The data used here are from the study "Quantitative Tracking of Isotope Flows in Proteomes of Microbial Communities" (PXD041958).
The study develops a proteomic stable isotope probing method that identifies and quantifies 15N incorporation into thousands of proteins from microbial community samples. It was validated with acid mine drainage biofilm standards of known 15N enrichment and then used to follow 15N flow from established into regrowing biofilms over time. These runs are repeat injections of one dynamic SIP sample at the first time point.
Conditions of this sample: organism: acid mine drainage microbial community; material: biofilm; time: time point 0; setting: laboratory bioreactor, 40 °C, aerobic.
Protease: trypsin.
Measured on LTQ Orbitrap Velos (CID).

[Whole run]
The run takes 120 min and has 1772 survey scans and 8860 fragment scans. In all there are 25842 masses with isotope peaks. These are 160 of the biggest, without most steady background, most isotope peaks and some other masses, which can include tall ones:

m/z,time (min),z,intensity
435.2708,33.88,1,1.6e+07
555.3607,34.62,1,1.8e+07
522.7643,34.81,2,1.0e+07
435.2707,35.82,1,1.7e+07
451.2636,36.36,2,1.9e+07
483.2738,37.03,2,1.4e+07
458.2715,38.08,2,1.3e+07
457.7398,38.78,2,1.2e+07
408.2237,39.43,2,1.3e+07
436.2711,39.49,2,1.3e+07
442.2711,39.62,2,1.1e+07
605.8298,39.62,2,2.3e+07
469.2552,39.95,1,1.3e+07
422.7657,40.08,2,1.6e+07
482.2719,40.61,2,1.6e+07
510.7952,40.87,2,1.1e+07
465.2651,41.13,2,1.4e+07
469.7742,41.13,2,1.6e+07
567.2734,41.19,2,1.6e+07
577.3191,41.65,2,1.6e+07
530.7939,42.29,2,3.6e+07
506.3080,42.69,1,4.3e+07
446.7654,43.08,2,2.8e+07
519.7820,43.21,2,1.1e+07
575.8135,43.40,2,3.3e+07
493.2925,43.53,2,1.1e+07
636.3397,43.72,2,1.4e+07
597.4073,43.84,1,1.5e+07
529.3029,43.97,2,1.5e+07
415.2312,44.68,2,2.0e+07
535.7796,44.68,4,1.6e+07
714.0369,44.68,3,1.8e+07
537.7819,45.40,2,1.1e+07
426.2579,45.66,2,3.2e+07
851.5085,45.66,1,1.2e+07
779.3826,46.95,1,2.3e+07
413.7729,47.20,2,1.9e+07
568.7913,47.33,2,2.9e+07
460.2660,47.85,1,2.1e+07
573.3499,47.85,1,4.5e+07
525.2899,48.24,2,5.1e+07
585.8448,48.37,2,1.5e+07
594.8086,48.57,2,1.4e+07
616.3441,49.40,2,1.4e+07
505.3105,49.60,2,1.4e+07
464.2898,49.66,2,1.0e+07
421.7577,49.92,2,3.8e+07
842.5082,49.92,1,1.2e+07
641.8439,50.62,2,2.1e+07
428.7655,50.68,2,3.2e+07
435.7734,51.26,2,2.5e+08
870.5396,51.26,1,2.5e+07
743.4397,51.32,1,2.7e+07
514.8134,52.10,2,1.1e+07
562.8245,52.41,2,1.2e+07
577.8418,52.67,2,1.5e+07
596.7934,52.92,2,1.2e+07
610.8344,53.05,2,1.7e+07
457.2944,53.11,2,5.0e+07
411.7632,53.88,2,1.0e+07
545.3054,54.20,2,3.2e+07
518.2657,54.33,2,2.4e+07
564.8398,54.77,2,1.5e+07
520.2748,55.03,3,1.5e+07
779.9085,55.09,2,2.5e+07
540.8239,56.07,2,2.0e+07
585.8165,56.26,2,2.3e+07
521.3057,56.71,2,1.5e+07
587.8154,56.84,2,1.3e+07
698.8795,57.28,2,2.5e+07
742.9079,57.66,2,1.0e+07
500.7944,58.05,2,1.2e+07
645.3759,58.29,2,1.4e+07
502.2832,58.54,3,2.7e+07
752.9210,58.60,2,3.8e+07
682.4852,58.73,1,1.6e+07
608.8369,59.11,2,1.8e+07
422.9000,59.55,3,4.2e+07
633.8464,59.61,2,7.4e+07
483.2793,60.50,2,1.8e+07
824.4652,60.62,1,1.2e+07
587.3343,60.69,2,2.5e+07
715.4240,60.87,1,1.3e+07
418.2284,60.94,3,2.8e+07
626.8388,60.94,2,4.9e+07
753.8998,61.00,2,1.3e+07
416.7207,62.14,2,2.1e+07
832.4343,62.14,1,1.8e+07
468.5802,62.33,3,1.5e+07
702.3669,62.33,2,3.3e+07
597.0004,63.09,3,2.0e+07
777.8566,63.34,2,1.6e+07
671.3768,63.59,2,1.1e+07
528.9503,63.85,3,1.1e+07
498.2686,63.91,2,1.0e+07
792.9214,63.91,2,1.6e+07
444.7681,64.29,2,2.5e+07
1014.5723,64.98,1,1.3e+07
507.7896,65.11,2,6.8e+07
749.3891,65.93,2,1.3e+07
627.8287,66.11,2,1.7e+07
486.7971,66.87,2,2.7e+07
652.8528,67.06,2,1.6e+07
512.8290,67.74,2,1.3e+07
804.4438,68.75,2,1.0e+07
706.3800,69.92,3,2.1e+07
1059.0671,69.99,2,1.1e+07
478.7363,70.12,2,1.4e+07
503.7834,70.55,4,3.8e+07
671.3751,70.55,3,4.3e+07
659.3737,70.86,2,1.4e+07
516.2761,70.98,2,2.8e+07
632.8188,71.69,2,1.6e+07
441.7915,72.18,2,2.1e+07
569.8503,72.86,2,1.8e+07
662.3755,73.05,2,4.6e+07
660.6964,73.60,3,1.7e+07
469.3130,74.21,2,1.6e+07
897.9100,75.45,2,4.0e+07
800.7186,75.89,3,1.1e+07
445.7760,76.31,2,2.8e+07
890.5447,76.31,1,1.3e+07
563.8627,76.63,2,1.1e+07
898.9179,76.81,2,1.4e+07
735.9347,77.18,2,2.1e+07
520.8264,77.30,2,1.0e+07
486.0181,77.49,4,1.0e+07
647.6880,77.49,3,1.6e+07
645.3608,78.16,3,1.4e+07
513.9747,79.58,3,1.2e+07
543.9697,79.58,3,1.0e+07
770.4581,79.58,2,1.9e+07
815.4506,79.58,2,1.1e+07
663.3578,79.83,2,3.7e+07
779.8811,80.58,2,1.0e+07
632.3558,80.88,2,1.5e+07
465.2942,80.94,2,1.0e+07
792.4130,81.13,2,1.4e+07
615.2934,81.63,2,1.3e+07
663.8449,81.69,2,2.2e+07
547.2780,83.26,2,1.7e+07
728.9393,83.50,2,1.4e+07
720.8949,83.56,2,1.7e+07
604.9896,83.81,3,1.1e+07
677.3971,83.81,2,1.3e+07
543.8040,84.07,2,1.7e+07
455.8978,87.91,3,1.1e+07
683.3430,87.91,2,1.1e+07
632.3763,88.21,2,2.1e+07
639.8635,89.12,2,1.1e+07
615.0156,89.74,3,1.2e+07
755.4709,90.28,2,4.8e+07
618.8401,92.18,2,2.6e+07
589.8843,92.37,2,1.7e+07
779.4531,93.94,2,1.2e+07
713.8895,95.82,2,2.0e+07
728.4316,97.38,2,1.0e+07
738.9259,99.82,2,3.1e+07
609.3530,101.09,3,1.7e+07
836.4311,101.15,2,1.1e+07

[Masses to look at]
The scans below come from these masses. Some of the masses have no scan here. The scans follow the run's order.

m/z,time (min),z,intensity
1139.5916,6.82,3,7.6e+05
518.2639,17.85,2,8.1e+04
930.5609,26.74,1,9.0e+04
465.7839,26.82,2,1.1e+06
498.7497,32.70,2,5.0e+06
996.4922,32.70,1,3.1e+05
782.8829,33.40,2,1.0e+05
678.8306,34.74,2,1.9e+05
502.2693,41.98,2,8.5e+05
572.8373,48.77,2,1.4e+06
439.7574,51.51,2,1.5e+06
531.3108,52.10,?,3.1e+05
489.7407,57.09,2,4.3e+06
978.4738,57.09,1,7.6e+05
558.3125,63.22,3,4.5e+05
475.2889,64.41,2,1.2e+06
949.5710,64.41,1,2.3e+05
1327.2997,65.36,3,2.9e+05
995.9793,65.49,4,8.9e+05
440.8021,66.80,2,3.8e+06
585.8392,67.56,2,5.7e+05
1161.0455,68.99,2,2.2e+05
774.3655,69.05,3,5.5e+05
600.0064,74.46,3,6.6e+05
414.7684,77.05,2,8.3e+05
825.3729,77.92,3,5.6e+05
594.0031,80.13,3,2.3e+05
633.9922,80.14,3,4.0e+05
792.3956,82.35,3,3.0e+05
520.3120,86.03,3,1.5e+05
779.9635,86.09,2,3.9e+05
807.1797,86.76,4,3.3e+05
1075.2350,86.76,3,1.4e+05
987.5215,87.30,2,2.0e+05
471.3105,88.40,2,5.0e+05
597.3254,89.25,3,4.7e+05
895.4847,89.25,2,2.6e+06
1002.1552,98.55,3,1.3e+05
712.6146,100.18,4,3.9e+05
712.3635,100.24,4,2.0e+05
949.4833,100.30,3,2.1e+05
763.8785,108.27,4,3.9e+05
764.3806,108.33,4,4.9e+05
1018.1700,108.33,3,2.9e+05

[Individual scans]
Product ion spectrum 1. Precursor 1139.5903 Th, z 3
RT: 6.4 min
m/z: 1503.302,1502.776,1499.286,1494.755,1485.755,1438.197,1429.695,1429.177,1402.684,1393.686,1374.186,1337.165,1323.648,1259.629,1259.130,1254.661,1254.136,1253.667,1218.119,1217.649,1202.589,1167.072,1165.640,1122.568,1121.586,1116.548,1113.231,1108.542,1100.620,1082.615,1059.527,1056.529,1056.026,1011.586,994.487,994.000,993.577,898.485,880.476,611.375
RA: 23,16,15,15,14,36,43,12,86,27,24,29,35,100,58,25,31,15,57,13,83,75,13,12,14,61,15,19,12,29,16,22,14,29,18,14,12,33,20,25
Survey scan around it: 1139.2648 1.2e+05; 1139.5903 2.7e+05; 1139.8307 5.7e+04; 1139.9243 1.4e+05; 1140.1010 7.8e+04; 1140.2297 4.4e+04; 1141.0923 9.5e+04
Candidates: no confident match

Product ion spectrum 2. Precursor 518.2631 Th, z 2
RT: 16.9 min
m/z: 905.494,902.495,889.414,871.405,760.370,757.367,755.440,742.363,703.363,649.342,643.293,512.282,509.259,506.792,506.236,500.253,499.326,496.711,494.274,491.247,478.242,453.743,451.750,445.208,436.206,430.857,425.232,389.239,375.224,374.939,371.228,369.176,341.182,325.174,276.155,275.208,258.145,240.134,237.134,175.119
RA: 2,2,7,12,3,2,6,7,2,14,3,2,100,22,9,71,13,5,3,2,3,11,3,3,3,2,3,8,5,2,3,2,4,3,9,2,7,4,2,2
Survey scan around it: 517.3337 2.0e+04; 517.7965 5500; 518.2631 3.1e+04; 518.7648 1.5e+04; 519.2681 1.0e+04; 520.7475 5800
Candidates:
#1 EGTVHHVQ(deam)K [0.99]
Peaks accounted for: 237.134 internal-VH, 258.145 y(2)-H2O, 276.155 y(2), 325.174 y(5) 2+, 369.176 b(4)-H2O, 375.224 y(3), 425.232 y(7) 2+, 436.206 b(8)-H2O 2+, 445.208 b(8) 2+, 453.743 y(8) 2+, 494.274 y(4)-H2O, 506.236 b(5)-H2O, 509.259 prec-H2O 2+, 512.282 y(4), 643.293 b(6)-H2O, 649.342 y(5), 742.363 b(7)-H2O, 760.370 b(7), 871.405 b(8)-H2O, 889.414 b(8)

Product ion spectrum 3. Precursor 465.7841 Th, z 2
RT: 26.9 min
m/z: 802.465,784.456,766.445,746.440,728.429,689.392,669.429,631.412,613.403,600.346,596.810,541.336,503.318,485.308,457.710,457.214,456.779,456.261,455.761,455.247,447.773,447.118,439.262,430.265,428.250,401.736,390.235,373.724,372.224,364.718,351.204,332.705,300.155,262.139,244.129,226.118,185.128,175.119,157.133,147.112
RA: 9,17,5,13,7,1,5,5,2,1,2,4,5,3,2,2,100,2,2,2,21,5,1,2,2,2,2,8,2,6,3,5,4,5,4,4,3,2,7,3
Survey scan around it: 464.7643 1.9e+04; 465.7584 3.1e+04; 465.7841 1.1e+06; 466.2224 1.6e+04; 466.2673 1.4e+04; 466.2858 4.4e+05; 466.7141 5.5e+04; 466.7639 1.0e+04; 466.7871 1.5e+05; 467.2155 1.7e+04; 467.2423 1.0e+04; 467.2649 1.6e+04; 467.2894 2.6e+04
Candidates:
#1 AIDKIKDK [0.99]
Peaks accounted for: 147.112 y(1), 157.133 a(2), 185.128 b(2), 244.129 y(2)-H2O, 262.139 y(2), 300.155 b(3), 364.718 y(6)-H2O 2+, 372.224 y(3)-H2O, 373.724 y(6) 2+, 390.235 y(3), 428.250 b(4), 430.265 y(7) 2+, 456.779 prec-H2O 2+, 485.308 y(4)-H2O, 503.318 y(4), 541.336 b(5), 613.403 y(5)-H2O, 631.412 y(5), 669.429 b(6), 728.429 y(6)-H2O, 746.440 y(6), 766.445 b(7)-H2O, 784.456 b(7)

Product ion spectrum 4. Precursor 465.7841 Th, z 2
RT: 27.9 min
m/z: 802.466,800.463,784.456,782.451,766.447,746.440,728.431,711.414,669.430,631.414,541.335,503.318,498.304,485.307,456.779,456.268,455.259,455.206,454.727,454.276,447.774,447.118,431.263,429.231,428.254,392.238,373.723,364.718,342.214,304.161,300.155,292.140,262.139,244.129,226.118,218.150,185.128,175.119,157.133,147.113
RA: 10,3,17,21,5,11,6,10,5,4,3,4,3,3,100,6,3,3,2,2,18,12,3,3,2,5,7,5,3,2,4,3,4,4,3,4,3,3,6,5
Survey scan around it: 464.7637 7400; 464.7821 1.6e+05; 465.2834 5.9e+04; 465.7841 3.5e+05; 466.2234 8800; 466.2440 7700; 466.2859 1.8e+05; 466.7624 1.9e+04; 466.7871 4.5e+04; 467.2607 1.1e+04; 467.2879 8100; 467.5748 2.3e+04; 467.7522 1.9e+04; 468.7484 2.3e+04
The same precursor as scan 3. Shared peaks include scan 3's b(6), b(7), y(1), y(2), y(4), y(5), y(6) and y(6) 2+.
Candidates:
#1 AIDKIKDK [0.99]
Peaks accounted for: 147.113 y(1), 157.133 a(2), 185.128 b(2), 244.129 y(2)-H2O, 262.139 y(2), 300.155 b(3), 364.718 y(6)-H2O 2+, 373.723 y(6) 2+, 428.254 b(4), 456.779 prec-H2O 2+, 485.307 y(4)-H2O, 503.318 y(4), 541.335 b(5), 631.414 y(5), 669.430 b(6), 728.431 y(6)-H2O, 746.440 y(6), 766.447 b(7)-H2O, 784.456 b(7)

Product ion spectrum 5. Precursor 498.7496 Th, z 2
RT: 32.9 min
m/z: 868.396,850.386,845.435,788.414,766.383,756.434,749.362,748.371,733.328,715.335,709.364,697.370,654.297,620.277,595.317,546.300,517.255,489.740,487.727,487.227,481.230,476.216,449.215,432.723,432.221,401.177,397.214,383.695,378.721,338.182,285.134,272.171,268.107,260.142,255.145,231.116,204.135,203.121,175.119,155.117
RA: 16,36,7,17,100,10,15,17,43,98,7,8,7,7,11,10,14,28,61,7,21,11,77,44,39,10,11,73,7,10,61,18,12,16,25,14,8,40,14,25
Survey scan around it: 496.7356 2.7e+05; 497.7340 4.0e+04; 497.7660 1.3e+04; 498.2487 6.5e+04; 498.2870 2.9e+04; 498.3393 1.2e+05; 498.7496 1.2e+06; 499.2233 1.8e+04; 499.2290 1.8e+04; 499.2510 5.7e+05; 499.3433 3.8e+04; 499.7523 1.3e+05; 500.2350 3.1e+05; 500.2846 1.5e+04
Candidates:
#1 VMGYRQDK [0.99]
Peaks accounted for: 203.121 a(2), 231.116 b(2), 260.142 a(3), 383.695 y(6) 2+, 449.215 y(7) 2+, 489.740 prec-H2O 2+, 546.300 y(4), 709.364 y(5), 748.371 y(6)-H2O, 749.362 y(6)-NH3, 766.383 y(6), 850.386 b(7)

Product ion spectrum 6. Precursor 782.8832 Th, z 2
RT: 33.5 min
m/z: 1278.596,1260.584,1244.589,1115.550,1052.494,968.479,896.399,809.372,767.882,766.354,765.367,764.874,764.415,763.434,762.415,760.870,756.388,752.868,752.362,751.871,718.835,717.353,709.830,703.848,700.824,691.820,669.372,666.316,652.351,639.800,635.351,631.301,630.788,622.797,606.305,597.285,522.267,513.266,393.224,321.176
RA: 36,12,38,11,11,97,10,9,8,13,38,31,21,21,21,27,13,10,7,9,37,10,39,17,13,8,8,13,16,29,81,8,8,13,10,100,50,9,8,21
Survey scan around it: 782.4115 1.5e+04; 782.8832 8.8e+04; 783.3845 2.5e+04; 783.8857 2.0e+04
Candidates:
#1 TGKPERSPDFESSK [0.99]
Peaks accounted for: 321.176 y(3), 513.266 b(5), 597.285 y(5), 622.797 b(11) 2+, 630.788 y(11)-H2O 2+, 639.800 y(11) 2+, 666.316 b(12) 2+, 669.372 b(6), 700.824 b(13)-H2O 2+, 703.848 y(12) 2+, 709.830 b(13) 2+, 809.372 y(7), 896.399 y(8), 968.479 b(9), 1052.494 y(9), 1115.550 b(10), 1244.589 b(11), 1260.584 y(11)-H2O, 1278.596 y(11)

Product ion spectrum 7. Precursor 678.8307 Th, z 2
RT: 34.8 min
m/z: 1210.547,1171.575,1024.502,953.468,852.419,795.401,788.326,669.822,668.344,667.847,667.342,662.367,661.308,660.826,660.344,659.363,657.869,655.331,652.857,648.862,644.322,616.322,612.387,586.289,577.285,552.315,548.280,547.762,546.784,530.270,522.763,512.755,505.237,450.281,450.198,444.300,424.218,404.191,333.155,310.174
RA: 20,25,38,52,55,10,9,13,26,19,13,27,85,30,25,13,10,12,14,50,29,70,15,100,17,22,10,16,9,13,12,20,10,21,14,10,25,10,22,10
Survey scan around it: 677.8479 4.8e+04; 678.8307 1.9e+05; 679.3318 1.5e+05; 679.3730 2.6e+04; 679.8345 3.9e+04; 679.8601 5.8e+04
Candidates:
#1 GQFATGNEKNYK [0.99]
Peaks accounted for: 310.174 y(2), 333.155 b(3), 404.191 b(4), 424.218 y(3), 505.237 b(5), 512.755 y(9) 2+, 552.315 y(4), 577.285 y(10)-H2O 2+, 586.289 y(10) 2+, 669.822 prec-H2O 2+, 788.326 b(8)-NH3, 795.401 y(6), 852.419 y(7), 953.468 y(8), 1024.502 y(9), 1171.575 y(10), 1210.547 b(11)

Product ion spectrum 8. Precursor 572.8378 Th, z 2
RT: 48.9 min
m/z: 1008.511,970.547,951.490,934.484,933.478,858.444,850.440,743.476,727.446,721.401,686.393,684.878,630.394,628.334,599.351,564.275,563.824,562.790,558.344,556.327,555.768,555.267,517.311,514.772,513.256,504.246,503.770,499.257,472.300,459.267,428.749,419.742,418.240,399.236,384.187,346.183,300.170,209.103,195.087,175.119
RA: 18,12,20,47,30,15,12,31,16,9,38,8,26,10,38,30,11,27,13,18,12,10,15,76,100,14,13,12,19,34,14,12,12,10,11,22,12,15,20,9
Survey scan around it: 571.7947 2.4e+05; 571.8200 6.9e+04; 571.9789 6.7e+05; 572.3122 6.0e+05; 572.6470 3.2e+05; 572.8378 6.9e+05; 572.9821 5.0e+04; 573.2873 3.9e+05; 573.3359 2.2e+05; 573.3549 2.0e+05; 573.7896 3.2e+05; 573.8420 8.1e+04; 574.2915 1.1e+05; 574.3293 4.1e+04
Candidates:
#1 SNSIILVKDR [0.99]
Peaks accounted for: 175.119 y(1), 384.187 b(4)-H2O, 418.240 y(3), 472.300 y(8) 2+, 517.311 y(4), 563.824 prec-H2O 2+, 630.394 y(5), 743.476 y(6), 970.547 b(9)

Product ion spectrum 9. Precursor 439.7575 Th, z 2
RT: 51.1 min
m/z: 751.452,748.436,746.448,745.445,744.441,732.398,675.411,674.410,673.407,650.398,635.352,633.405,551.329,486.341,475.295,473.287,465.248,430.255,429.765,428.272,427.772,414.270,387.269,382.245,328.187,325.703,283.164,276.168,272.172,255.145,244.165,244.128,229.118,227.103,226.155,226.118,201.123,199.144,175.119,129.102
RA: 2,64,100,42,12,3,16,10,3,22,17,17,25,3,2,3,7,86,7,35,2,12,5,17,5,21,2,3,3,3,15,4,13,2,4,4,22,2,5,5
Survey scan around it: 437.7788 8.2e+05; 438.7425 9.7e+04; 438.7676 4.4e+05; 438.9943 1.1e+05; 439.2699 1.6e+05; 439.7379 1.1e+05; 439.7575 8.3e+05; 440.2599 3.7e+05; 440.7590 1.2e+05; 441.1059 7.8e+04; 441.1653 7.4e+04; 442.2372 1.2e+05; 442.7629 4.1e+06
Candidates:
#1 DLVHGLPK [0.99]
Peaks accounted for: 129.102 y(1)-H2O, 201.123 a(2), 226.155 y(2)-H2O, 229.118 b(2), 244.165 y(2), 276.168 y(5) 2+, 325.703 y(6) 2+, 328.187 b(3), 382.245 y(7) 2+, 414.270 y(4), 465.248 b(4), 551.329 y(5), 635.352 b(6), 650.398 y(6), 732.398 b(7), 746.448 y(7)-NH3

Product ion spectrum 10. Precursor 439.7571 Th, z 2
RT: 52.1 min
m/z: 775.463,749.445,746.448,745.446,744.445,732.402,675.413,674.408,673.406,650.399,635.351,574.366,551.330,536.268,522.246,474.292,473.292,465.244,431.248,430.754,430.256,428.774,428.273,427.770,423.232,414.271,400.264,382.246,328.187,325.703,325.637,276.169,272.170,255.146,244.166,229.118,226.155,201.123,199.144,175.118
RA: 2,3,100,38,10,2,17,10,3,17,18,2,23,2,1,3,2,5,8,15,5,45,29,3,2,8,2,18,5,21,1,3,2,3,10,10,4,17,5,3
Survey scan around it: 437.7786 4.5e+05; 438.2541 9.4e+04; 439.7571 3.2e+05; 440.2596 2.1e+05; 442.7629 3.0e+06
The same precursor as scan 9. The peaks in common include that scan's b(7), y(2), y(4), y(5), y(5) 2+, y(6), y(6) 2+ and y(7) 2+.
Candidates:
#1 DLVHGLPK [0.99]
Peaks accounted for: 201.123 a(2), 226.155 y(2)-H2O, 229.118 b(2), 244.166 y(2), 276.169 y(5) 2+, 325.703 y(6) 2+, 328.187 b(3), 382.246 y(7) 2+, 414.271 y(4), 430.754 prec-H2O 2+, 431.248 prec-NH3 2+, 465.244 b(4), 551.330 y(5), 635.351 b(6), 650.399 y(6), 732.402 b(7)

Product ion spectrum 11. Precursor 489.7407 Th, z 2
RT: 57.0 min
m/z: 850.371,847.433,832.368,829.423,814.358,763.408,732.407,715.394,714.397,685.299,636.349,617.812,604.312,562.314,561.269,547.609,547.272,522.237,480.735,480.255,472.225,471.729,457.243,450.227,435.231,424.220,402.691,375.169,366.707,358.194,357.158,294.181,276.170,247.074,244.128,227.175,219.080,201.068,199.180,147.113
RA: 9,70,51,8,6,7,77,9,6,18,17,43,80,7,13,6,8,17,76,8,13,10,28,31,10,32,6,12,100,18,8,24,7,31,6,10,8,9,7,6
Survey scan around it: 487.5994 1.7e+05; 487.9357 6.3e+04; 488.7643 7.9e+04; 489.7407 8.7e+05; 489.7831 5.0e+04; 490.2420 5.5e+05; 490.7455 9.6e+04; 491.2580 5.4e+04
Candidates:
#1 MDKFYFK [0.99]
Peaks accounted for: 147.113 y(1), 219.080 a(2), 244.128 internal-DK, 247.074 b(2), 276.170 y(2)-H2O, 294.181 y(2), 357.158 b(3)-H2O, 358.194 y(5)-NH3 2+, 366.707 y(5) 2+, 375.169 b(3), 424.220 y(6) 2+, 457.243 y(3), 480.735 prec-H2O 2+, 522.237 b(4), 604.312 y(4), 685.299 b(5), 732.407 y(5), 814.358 b(6)-H2O, 829.423 y(6)-H2O, 832.368 b(6), 847.433 y(6)

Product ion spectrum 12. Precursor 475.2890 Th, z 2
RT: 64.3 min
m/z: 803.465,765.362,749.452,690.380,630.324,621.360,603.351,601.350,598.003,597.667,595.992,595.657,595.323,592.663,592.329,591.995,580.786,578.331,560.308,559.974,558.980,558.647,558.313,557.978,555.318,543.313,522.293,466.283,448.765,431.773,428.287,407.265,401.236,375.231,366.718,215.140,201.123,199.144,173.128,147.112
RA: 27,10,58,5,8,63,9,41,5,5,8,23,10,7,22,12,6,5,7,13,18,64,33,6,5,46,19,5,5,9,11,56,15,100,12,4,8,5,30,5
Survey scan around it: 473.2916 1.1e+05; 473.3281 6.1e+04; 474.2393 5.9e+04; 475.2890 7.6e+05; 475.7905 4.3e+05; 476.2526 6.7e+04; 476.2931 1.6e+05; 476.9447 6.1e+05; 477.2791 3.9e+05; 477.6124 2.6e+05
Candidates:
#1 SLKVDFLK [0.99]
Peaks accounted for: 147.112 y(1), 173.128 a(2), 201.123 b(2), 366.718 y(6)-NH3 2+, 375.231 y(6) 2+, 407.265 y(3), 428.287 b(4), 431.773 y(7) 2+, 466.283 prec-H2O 2+, 522.293 y(4), 543.313 b(5), 603.351 y(5)-H2O, 621.360 y(5), 690.380 b(6), 749.452 y(6), 803.465 b(7)

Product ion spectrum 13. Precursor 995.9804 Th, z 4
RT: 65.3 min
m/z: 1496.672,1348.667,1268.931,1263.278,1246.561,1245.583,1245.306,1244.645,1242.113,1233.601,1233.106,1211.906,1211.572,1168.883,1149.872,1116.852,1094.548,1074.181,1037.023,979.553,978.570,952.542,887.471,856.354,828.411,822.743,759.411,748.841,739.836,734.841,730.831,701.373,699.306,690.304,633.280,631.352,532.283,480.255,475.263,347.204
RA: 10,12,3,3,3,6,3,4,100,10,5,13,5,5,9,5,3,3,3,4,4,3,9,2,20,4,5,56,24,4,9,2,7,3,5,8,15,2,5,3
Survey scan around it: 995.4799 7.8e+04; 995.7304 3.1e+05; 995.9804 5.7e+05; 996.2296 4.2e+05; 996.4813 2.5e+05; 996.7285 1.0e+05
Candidates:
#1 EAHGWTSSPSATANVPAQNPGDGRDSSSTLIQQVGQTAR via the M+2 peak [0.90]
Peaks accounted for: 347.204 y(3), 475.263 y(4), 532.283 y(5), 631.352 y(6), 633.280 b(13)-H2O 2+, 690.304 b(14)-H2O 2+, 699.306 b(14) 2+, 739.836 b(15)-H2O 2+, 748.841 b(15) 2+, 759.411 y(7), 828.411 y(24) 3+, 856.354 b(8), 887.471 y(8), 1037.023 y(20) 2+, 1116.852 b(33) 3+, 1149.872 b(34) 3+, 1168.883 b(35) 3+, 1211.572 b(36) 3+, 1211.906 b(36) 3+ M+1, 1233.106 y(24)-H2O 2+, 1233.601 y(24)-NH3 2+, 1242.113 y(24) 2+, 1268.931 b(38) 3+, 1348.667 y(26) 2+, 1496.672 b(15)

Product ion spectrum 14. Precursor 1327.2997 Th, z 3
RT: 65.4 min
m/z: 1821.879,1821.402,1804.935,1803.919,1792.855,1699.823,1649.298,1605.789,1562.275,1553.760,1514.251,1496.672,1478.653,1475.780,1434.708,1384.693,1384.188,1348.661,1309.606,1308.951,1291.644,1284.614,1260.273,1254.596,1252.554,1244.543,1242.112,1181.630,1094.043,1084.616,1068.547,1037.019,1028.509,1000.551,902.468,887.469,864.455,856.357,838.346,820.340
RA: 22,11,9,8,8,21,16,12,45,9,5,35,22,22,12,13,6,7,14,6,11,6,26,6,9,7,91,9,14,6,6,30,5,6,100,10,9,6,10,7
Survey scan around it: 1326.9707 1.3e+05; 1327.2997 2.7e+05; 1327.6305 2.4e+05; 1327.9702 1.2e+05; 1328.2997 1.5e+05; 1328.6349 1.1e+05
Candidates:
#1 EAHGWTSSPSATANVPAQNPGDGRDSSSTLIQQVGQTAR via the M+1 peak [0.90]
Peaks accounted for: 838.346 b(8)-H2O, 856.357 b(8), 887.469 y(8), 902.468 y(17) 2+, 1000.551 y(9), 1028.509 y(20)-NH3 2+, 1037.019 y(20) 2+, 1094.043 y(21) 2+, 1242.112 y(24) 2+, 1252.554 b(25) 2+, 1260.273 y(37) 3+, 1291.644 y(25) 2+, 1348.661 y(26) 2+, 1384.188 y(27) 2+, 1384.693 y(27) 2+ M+1, 1434.708 y(28) 2+, 1475.780 y(14), 1478.653 b(15)-H2O, 1496.672 b(15), 1553.760 y(31)-NH3 2+, 1562.275 y(31) 2+, 1605.789 y(32) 2+, 1649.298 y(33) 2+, 1699.823 y(34) 2+, 1803.919 y(17), 1804.935 y(17) M+1

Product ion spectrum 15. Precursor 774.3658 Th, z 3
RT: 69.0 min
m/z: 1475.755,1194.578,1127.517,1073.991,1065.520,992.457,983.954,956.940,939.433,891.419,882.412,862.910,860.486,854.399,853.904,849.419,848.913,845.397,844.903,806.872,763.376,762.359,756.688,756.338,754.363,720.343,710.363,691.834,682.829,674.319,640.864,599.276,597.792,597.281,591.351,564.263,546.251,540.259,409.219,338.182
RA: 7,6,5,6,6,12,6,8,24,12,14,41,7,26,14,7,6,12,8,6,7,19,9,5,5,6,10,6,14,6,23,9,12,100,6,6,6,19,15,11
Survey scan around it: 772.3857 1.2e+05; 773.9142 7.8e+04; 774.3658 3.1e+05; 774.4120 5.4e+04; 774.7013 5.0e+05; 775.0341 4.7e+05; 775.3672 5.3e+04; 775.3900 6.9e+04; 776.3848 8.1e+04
Candidates:
#1 VYKVTSNSWESTGDGIGMAYR [0.99]
Peaks accounted for: 338.182 y(2), 409.219 y(3), 540.259 y(4), 564.263 y(11) 2+, 591.351 b(5), 597.281 y(5), 597.792 b(10) 2+, 682.829 b(12)-H2O 2+, 691.834 b(12) 2+, 710.363 y(6), 720.343 b(13) 2+, 756.338 y(14)-H2O 2+, 853.904 b(16)-H2O 2+, 854.399 b(16)-NH3 2+, 862.910 b(16) 2+, 882.412 y(8), 891.419 b(17) 2+, 939.433 y(9), 956.940 b(18) 2+, 983.954 b(19)-NH3 2+, 992.457 b(19) 2+, 1073.991 b(20) 2+, 1127.517 y(11), 1194.578 b(10)

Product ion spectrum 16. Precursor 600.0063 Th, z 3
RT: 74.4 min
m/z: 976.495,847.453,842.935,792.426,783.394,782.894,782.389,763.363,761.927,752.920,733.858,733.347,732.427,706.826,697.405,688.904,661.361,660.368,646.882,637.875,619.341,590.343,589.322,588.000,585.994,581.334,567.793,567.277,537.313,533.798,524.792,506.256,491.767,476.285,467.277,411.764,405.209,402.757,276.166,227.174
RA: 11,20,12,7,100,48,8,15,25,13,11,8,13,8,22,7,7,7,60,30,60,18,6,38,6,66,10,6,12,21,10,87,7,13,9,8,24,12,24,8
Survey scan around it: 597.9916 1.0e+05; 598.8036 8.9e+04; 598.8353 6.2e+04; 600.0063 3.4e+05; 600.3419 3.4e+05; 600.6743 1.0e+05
Candidates:
#1 Q(deam)KRPVIVEDLLTETR [0.75]
Peaks accounted for: 227.174 internal-LL, 276.166 y(2), 402.757 b(7)-H2O 2+, 405.209 y(3), 411.764 b(7) 2+, 467.277 b(8)-H2O 2+, 476.285 b(8) 2+, 506.256 y(4), 524.792 b(9)-H2O 2+, 533.798 b(9) 2+, 581.334 b(10)-H2O 2+, 590.343 b(10) 2+, 619.341 y(5), 637.875 b(11)-H2O 2+, 646.882 b(11) 2+, 697.405 b(12) 2+, 732.427 y(6), 752.920 b(13)-H2O 2+, 761.927 b(13) 2+, 847.453 y(7), 976.495 y(8)

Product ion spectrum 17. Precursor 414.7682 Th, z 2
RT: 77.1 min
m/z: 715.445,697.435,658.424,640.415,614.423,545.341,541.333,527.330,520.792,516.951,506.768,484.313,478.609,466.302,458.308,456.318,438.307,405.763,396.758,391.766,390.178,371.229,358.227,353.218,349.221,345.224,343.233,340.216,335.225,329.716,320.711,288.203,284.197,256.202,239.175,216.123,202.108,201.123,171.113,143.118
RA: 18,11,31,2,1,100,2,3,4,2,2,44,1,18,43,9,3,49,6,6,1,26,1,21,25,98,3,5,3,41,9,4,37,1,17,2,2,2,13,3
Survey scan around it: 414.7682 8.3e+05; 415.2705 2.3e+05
Candidates:
#1 LGLSLGRL [0.99]
Peaks accounted for: 143.118 a(2), 171.113 b(2), 201.123 internal-LS, 256.202 a(3), 284.197 b(3), 288.203 y(2), 320.711 y(6)-H2O 2+, 329.716 y(6) 2+, 340.216 b(7)-H2O 2+, 343.233 a(4), 345.224 y(3), 349.221 b(7) 2+, 353.218 b(4)-H2O, 358.227 y(7) 2+, 371.229 b(4), 405.763 prec-H2O 2+, 456.318 a(5), 458.308 y(4), 466.302 b(5)-H2O, 484.313 b(5), 527.330 y(5)-H2O, 541.333 b(6), 545.341 y(5), 640.415 y(6)-H2O, 658.424 y(6), 697.435 b(7), 715.445 y(7)

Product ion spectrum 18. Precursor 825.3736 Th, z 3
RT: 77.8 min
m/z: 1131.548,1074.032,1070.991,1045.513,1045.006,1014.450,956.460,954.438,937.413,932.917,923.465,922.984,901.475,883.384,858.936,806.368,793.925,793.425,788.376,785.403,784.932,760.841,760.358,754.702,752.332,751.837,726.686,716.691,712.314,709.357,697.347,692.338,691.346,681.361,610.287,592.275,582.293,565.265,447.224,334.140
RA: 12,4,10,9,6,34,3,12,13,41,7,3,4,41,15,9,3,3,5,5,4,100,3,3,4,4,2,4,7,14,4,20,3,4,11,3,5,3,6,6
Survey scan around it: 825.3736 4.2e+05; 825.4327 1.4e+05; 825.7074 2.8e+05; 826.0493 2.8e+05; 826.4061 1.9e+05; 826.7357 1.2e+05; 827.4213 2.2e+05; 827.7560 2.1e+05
Candidates:
#1 FGELYVNMPGPESSQ(deam)GYHTGFR [0.70]
Peaks accounted for: 334.140 b(3), 447.224 b(4), 582.293 a(5), 592.275 b(5)-H2O, 610.287 b(5), 681.361 a(6), 691.346 b(6)-H2O, 709.357 b(6), 712.314 y(13) 2+, 751.837 y(14)-H2O 2+, 752.332 y(14)-NH3 2+, 760.841 y(14) 2+, 806.368 b(7)-NH3, 883.384 y(16) 2+, 932.917 y(17) 2+, 937.413 b(8)-NH3, 954.438 b(8), 1014.450 y(18) 2+, 1070.991 y(19) 2+

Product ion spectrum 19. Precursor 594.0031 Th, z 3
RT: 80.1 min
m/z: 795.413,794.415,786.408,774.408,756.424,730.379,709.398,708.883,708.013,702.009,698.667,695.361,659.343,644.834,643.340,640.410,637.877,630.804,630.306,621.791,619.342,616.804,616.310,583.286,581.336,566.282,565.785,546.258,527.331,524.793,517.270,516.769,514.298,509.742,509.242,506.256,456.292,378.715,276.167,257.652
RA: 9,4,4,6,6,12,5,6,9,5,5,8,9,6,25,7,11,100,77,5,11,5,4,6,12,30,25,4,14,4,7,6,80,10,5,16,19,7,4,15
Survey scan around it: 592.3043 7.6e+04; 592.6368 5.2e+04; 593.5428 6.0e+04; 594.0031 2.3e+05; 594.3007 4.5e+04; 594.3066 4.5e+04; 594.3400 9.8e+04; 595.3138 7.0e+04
Candidates:
#1 (pyro)-QKRPVIVEDLLTETR [0.90]
Peaks accounted for: 276.167 y(2), 506.256 y(4), 514.298 y(13) 3+, 524.793 b(9) 2+, 581.336 b(10) 2+, 619.342 y(5), 637.877 b(11) 2+

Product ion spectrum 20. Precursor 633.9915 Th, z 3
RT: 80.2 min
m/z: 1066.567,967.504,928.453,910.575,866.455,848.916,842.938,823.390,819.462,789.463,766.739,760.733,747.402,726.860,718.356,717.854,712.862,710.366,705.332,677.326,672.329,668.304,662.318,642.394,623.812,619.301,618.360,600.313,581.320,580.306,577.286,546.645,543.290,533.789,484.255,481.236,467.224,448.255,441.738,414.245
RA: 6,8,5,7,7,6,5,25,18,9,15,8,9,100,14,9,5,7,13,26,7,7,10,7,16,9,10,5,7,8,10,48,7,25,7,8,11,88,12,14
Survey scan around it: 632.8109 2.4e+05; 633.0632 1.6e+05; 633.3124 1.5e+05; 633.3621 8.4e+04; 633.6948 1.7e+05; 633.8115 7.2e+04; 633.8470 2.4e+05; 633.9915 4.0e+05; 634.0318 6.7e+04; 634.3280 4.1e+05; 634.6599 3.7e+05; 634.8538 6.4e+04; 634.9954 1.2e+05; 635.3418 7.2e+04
Candidates:
#1 HAINGLMTSDLEAVPFGK [0.90]
Peaks accounted for: 448.255 y(4), 577.286 b(11) 2+, 618.360 y(6), 677.326 b(13) 2+, 717.854 b(14)-H2O 2+, 718.356 b(14)-H2O 2+ M+1, 726.860 b(14) 2+, 747.402 y(7), 848.916 b(16) 2+

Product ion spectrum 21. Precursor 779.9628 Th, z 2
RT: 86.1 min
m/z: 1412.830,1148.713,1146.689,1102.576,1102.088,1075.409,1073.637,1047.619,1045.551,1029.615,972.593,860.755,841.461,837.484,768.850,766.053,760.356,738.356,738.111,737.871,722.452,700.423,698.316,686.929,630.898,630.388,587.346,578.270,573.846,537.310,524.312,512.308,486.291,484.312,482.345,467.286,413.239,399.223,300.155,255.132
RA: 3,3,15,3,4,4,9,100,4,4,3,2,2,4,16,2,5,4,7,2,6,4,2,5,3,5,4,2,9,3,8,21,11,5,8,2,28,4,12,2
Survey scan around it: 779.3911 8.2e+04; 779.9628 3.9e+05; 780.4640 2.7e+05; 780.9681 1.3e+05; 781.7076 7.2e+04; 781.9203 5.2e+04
Candidates:
#1 DALLVPLHLTPLEK [0.99]
Peaks accounted for: 300.155 b(3), 413.239 b(4), 484.312 a(5), 486.291 y(4), 512.308 b(5), 524.312 y(9) 2+, 573.846 y(10) 2+, 587.346 y(5), 630.388 y(11) 2+, 686.929 y(12) 2+, 700.423 y(6), 722.452 b(7), 837.484 y(7), 972.593 b(9), 1029.615 y(9)-H2O, 1047.619 y(9), 1073.637 b(10), 1146.689 y(10)

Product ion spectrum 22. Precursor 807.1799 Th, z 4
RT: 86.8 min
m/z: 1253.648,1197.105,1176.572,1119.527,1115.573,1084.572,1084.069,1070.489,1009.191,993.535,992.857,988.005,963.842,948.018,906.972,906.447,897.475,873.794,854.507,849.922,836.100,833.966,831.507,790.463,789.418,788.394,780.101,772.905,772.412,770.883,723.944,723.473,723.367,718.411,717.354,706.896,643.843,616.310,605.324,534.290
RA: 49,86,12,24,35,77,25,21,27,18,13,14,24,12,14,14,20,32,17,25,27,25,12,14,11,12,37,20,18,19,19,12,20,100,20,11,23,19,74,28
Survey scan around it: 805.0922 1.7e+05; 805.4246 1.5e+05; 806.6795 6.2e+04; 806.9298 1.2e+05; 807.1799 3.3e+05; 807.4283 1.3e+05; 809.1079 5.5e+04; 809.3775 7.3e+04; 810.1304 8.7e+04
Candidates:
#1 VVENGIAKPEIVYLSAMDGDKYIIAQASTK via the M+2 peak [0.90]
Peaks accounted for: 534.290 y(5), 605.324 y(6), 706.896 b(13) 2+, 718.411 y(7), 770.883 y(14) 2+, 833.966 b(16)-NH3 2+, 836.100 b(23) 3+, 849.922 y(16) 2+, 873.794 b(24) 3+, 897.475 b(25) 3+, 963.842 b(27) 3+, 988.005 y(18) 2+, 992.857 b(28) 3+, 1009.191 y(28) 3+, 1115.573 b(21) 2+, 1197.105 b(22) 2+, 1253.648 b(23) 2+

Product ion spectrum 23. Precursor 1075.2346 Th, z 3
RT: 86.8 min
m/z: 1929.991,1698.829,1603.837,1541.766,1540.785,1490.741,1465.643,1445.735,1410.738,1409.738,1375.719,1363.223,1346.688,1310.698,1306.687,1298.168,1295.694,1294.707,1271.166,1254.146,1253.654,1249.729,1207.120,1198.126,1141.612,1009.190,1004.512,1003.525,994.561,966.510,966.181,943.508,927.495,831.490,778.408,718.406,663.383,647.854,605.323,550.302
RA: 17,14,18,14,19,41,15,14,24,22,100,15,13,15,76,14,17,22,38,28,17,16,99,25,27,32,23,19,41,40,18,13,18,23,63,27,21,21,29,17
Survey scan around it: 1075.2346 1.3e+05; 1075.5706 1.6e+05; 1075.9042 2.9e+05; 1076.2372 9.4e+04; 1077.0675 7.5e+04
Candidates:
#1 VVENGIAKPEIVYLSAMDGDKYIIAQASTK [0.90]
Peaks accounted for: 605.323 y(6), 647.854 y(12) 2+, 718.406 y(7), 831.490 y(8), 966.181 y(27) 3+, 966.510 y(27) 3+ M+1, 994.561 y(9), 1009.190 y(28) 3+, 1198.126 y(22)-H2O 2+, 1207.120 y(22) 2+, 1249.729 b(12), 1253.654 b(23) 2+, 1254.146 b(23) 2+ M+1, 1271.166 y(23) 2+, 1294.707 y(12), 1298.168 y(24)-NH3 2+, 1306.687 y(24) 2+, 1363.223 y(25) 2+, 1409.738 y(13), 1410.738 y(13) M+1, 1540.785 y(14), 1698.829 y(16), 1929.991 b(18)

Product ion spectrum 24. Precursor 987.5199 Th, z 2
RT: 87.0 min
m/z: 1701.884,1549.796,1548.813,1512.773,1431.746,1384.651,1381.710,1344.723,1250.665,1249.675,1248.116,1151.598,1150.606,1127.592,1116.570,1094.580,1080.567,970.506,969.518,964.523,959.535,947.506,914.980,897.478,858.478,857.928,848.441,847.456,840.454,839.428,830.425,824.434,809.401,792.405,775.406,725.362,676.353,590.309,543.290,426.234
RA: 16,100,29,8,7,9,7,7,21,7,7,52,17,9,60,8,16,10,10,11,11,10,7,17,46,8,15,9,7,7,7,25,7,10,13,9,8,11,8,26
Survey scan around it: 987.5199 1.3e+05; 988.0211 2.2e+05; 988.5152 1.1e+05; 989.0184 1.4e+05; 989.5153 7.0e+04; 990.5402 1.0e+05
Candidates:
#1 LSRGESPLFEPGLEAMLK [0.90]
Peaks accounted for: 543.290 b(5), 792.405 b(15) 2+, 840.454 b(8), 857.928 b(16) 2+, 858.478 y(8), 969.518 b(9)-H2O, 970.506 b(9)-NH3, 1116.570 b(10), 1344.723 y(12), 1431.746 y(13), 1512.773 b(14)

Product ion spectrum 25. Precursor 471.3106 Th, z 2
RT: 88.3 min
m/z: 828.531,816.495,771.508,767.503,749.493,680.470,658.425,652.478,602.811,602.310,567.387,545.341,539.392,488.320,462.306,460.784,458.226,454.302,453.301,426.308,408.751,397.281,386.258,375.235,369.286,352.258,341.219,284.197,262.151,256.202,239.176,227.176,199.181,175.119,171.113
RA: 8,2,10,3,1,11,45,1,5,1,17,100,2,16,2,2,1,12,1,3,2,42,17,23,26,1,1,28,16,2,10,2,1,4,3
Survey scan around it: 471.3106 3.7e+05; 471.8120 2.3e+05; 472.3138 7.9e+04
Candidates:
#1 IGILGLISR [0.99]
Peaks accounted for: 171.113 b(2), 175.119 y(1), 199.181 internal-IL-CO, 227.176 internal-IL, 256.202 a(3), 262.151 y(2), 284.197 b(3), 341.219 internal-GILG, 369.286 a(4), 375.235 y(3), 386.258 y(7) 2+, 397.281 b(4), 426.308 a(5), 454.302 b(5), 462.306 prec-H2O 2+, 488.320 y(4), 539.392 a(6), 545.341 y(5), 567.387 b(6), 652.478 a(7), 658.425 y(6), 680.470 b(7), 749.493 b(8)-H2O, 767.503 b(8), 771.508 y(7), 828.531 y(8)

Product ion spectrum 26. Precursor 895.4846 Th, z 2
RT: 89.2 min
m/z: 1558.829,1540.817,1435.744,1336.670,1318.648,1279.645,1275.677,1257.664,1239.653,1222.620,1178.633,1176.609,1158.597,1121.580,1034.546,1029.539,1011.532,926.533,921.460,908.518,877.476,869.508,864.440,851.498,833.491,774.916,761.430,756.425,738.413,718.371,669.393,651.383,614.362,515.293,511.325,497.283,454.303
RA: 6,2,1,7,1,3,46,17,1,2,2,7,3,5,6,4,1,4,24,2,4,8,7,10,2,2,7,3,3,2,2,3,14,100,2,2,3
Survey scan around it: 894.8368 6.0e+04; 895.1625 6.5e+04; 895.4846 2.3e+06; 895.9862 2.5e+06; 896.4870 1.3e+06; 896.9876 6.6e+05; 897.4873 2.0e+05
Candidates:
#1 GAIIVGGTSLGCFVPSVGR [0.99]
Peaks accounted for: 454.303 b(5), 497.283 y(5)-H2O, 511.325 b(6), 515.293 y(5), 614.362 y(6), 651.383 b(8)-H2O, 669.393 b(8), 718.371 y(15) 2+, 738.413 b(9)-H2O, 756.425 b(9), 761.430 y(7), 774.916 y(16) 2+, 851.498 b(10)-H2O, 864.440 y(8), 869.508 b(10), 908.518 b(11)-H2O, 921.460 y(9), 926.533 b(11), 1011.532 b(12)-H2O, 1029.539 b(12), 1034.546 y(10), 1121.580 y(11), 1158.597 b(13)-H2O, 1176.609 b(13), 1222.620 y(12), 1257.664 b(14)-H2O, 1275.677 b(14), 1279.645 y(13), 1318.648 y(14)-H2O, 1336.670 y(14), 1435.744 y(15), 1540.817 b(17)-H2O, 1558.829 b(17)

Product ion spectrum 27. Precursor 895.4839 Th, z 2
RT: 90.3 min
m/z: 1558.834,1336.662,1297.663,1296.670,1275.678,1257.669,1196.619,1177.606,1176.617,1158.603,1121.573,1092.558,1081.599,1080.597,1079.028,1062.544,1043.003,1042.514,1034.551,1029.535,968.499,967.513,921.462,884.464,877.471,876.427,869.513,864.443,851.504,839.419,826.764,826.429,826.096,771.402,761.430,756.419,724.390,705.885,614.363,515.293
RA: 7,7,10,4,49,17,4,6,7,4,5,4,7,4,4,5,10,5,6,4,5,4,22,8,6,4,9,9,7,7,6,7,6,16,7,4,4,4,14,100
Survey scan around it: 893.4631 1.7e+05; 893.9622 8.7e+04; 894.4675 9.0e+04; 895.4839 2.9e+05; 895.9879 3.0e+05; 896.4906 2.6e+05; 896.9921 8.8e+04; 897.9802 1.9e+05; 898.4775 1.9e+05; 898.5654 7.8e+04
Same precursor as scan 26. Shared peaks include that scan's y(5), y(6), y(7), y(8), y(9), y(10), y(11) and y(14).
Candidates:
#1 GAIIVGGTSLGCFVPSVGR [0.99]
Peaks accounted for: 515.293 y(5), 614.363 y(6), 756.419 b(9), 761.430 y(7), 851.504 b(10)-H2O, 864.443 y(8), 869.513 b(10), 921.462 y(9), 1029.535 b(12), 1034.551 y(10), 1121.573 y(11), 1158.603 b(13)-H2O, 1176.617 b(13), 1257.669 b(14)-H2O, 1275.678 b(14), 1336.662 y(14), 1558.834 b(17)

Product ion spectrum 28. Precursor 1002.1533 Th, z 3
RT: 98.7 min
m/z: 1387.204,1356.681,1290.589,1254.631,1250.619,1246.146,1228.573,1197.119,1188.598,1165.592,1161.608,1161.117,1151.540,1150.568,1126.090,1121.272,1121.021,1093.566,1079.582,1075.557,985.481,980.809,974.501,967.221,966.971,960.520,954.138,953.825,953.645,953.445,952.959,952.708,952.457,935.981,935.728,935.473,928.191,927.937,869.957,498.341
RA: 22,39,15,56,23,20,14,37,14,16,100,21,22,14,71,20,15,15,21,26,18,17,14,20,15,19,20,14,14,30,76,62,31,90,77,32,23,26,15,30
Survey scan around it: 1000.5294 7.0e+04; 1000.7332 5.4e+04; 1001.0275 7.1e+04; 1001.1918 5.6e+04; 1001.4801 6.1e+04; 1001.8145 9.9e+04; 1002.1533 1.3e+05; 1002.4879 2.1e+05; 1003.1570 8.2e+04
Candidates: unassigned

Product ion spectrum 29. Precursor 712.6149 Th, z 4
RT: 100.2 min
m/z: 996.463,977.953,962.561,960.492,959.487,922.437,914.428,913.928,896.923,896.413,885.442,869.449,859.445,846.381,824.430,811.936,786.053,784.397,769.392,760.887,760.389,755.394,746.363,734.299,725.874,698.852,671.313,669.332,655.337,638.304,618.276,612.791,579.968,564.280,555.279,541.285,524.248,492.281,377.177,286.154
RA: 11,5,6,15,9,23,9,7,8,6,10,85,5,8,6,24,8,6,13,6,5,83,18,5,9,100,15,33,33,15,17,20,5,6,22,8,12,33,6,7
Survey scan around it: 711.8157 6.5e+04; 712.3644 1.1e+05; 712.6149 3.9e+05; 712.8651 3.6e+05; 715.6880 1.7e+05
Candidates:
#1 KYSLPYEDIDILSNPVAYMEMVKK via the M+1 peak [0.90]
Peaks accounted for: 492.281 b(4), 555.279 b(9) 2+, 579.968 y(15) 3+, 612.791 b(10) 2+, 618.276 internal-PYEDI, 655.337 y(11) 2+, 669.332 b(11) 2+, 698.852 y(12) 2+, 725.874 b(12) 2+, 755.394 y(13) 2+, 760.389 b(13)-H2O 2+, 760.887 b(13)-H2O 2+ M+1, 769.392 b(13) 2+, 811.936 y(14) 2+, 869.449 y(15) 2+, 996.463 b(8)

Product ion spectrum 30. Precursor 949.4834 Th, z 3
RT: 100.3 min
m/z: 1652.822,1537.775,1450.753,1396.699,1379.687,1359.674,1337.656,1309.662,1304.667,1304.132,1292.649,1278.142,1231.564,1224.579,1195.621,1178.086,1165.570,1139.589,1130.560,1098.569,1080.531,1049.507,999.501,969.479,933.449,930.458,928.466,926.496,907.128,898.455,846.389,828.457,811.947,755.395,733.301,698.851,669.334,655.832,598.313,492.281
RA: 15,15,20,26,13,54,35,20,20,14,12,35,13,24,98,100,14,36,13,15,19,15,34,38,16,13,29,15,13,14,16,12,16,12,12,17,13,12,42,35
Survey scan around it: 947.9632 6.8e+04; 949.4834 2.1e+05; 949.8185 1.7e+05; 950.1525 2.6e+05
Candidates:
#1 KYSLPYEDIDILSNPVAYMEMVKK [0.90]
Peaks accounted for: 492.281 b(4), 598.313 y(10) 2+, 669.334 b(11) 2+, 698.851 y(12) 2+, 733.301 internal-PYEDID, 755.395 y(13) 2+, 928.466 y(7), 999.501 y(8), 1098.569 y(9), 1178.086 y(20) 2+, 1195.621 y(10), 1224.579 b(10), 1278.142 y(22) 2+, 1292.649 y(11)-NH3, 1309.662 y(11), 1337.656 b(11), 1359.674 y(23) 2+, 1396.699 y(12), 1450.753 b(12), 1537.775 b(13)

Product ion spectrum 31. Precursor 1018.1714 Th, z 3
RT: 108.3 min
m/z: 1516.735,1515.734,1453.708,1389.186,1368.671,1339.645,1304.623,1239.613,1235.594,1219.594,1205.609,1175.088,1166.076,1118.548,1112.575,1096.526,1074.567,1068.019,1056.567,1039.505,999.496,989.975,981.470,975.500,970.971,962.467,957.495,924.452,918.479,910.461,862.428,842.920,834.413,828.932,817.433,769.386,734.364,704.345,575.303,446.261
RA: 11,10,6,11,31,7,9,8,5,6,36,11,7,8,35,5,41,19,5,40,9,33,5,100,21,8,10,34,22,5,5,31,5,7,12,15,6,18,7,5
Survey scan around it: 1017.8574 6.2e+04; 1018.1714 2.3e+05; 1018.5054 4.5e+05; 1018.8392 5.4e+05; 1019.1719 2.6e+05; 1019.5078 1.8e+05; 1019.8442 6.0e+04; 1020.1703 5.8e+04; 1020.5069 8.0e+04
Candidates:
#1 GIVEGKYDHLPEQAFYMVGTIEEAVEK [0.99]
Peaks accounted for: 446.261 y(4), 575.303 y(5), 704.345 y(6), 769.386 b(14) 2+, 817.433 y(7), 834.413 b(15)-NH3 2+, 842.920 b(15) 2+, 862.428 b(8), 918.479 y(8), 924.452 b(16) 2+, 957.495 y(9)-H2O, 962.467 y(17)-NH3 2+, 970.971 y(17) 2+, 975.500 y(9), 981.470 b(9)-H2O, 989.975 b(17) 2+, 999.496 b(9), 1039.505 b(18) 2+, 1056.567 y(10)-H2O, 1068.019 b(19) 2+, 1074.567 y(10), 1112.575 b(10), 1118.548 b(20) 2+, 1166.076 b(21)-H2O 2+, 1175.088 b(21) 2+, 1205.609 y(11), 1239.613 b(22) 2+, 1339.645 b(24) 2+, 1368.671 y(12), 1389.186 b(25) 2+, 1453.708 b(26) 2+, 1515.734 y(13), 1516.735 y(13) M+1

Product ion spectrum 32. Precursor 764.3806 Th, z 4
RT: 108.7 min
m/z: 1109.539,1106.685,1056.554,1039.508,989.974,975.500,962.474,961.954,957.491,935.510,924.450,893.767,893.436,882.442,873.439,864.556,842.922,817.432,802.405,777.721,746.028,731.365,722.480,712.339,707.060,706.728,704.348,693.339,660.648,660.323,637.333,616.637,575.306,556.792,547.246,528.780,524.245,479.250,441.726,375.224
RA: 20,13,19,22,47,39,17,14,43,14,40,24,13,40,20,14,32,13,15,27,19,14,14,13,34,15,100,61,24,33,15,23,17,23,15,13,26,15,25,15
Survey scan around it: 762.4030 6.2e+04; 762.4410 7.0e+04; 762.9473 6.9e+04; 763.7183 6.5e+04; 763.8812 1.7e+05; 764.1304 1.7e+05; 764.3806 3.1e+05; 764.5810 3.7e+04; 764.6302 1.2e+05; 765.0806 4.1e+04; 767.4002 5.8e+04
Candidates:
#1 GIVEGKYDHLPEQAFYMVGTIEEAVEK via the M+2 peak [0.90]
Peaks accounted for: 375.224 y(3), 479.250 y(9)-H2O 2+, 528.780 y(10)-H2O 2+, 556.792 b(10) 2+, 575.306 y(5), 616.637 b(16) 3+, 660.323 b(17) 3+, 693.339 b(18) 3+, 704.348 y(6), 746.028 b(20) 3+, 817.432 y(7), 842.922 b(15) 2+, 893.436 b(24) 3+, 893.767 b(24) 3+ M+1, 924.450 b(16) 2+, 957.491 y(9)-H2O, 961.954 y(17)-H2O 2+, 975.500 y(9), 989.974 b(17) 2+, 1039.508 b(18) 2+, 1056.554 y(10)-H2O, 1109.539 b(20)-H2O 2+

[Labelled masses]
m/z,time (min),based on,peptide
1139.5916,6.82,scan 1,unknown
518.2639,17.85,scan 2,EGTVHHVQ(deam)K
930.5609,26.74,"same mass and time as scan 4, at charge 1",AIDKIKDK
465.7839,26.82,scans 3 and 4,AIDKIKDK
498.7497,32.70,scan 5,VMGYRQDK
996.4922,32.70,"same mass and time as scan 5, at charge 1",VMGYRQDK
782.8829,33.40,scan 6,TGKPERSPDFESSK
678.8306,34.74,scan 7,GQFATGNEKNYK
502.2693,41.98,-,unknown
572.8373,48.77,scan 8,SNSIILVKDR
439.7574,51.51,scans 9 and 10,DLVHGLPK
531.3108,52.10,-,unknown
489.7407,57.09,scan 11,MDKFYFK
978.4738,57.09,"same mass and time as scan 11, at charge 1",MDKFYFK
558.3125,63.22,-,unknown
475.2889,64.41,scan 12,SLKVDFLK
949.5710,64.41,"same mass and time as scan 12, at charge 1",SLKVDFLK
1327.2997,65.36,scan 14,EAHGWTSSPSATANVPAQNPGDGRDSSSTLIQQVGQTAR via the M+1 peak
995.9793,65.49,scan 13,EAHGWTSSPSATANVPAQNPGDGRDSSSTLIQQVGQTAR via the M+2 peak
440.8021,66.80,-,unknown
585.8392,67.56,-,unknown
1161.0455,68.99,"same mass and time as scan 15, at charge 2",VYKVTSNSWESTGDGIGMAYR
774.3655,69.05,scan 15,VYKVTSNSWESTGDGIGMAYR
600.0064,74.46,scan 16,Q(deam)KRPVIVEDLLTETR (uncertain)
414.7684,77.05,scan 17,LGLSLGRL
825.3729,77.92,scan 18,FGELYVNMPGPESSQ(deam)GYHTGFR (uncertain)
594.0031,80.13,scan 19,(pyro)-QKRPVIVEDLLTETR
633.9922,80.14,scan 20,HAINGLMTSDLEAVPFGK
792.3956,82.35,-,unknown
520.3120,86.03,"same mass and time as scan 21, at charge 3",DALLVPLHLTPLEK
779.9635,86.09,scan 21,DALLVPLHLTPLEK
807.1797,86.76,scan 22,VVENGIAKPEIVYLSAMDGDKYIIAQASTK via the M+2 peak
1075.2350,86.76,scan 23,VVENGIAKPEIVYLSAMDGDKYIIAQASTK
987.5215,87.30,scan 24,LSRGESPLFEPGLEAMLK
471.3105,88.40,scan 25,IGILGLISR
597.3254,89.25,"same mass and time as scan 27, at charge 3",GAIIVGGTSLGCFVPSVGR
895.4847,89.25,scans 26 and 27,GAIIVGGTSLGCFVPSVGR
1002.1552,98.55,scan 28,unknown
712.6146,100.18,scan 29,KYSLPYEDIDILSNPVAYMEMVKK via the M+1 peak
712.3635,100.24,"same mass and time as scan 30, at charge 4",KYSLPYEDIDILSNPVAYMEMVKK
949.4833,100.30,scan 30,KYSLPYEDIDILSNPVAYMEMVKK
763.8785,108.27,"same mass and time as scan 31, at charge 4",GIVEGKYDHLPEQAFYMVGTIEEAVEK
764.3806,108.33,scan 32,GIVEGKYDHLPEQAFYMVGTIEEAVEK via the M+2 peak
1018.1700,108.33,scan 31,GIVEGKYDHLPEQAFYMVGTIEEAVEK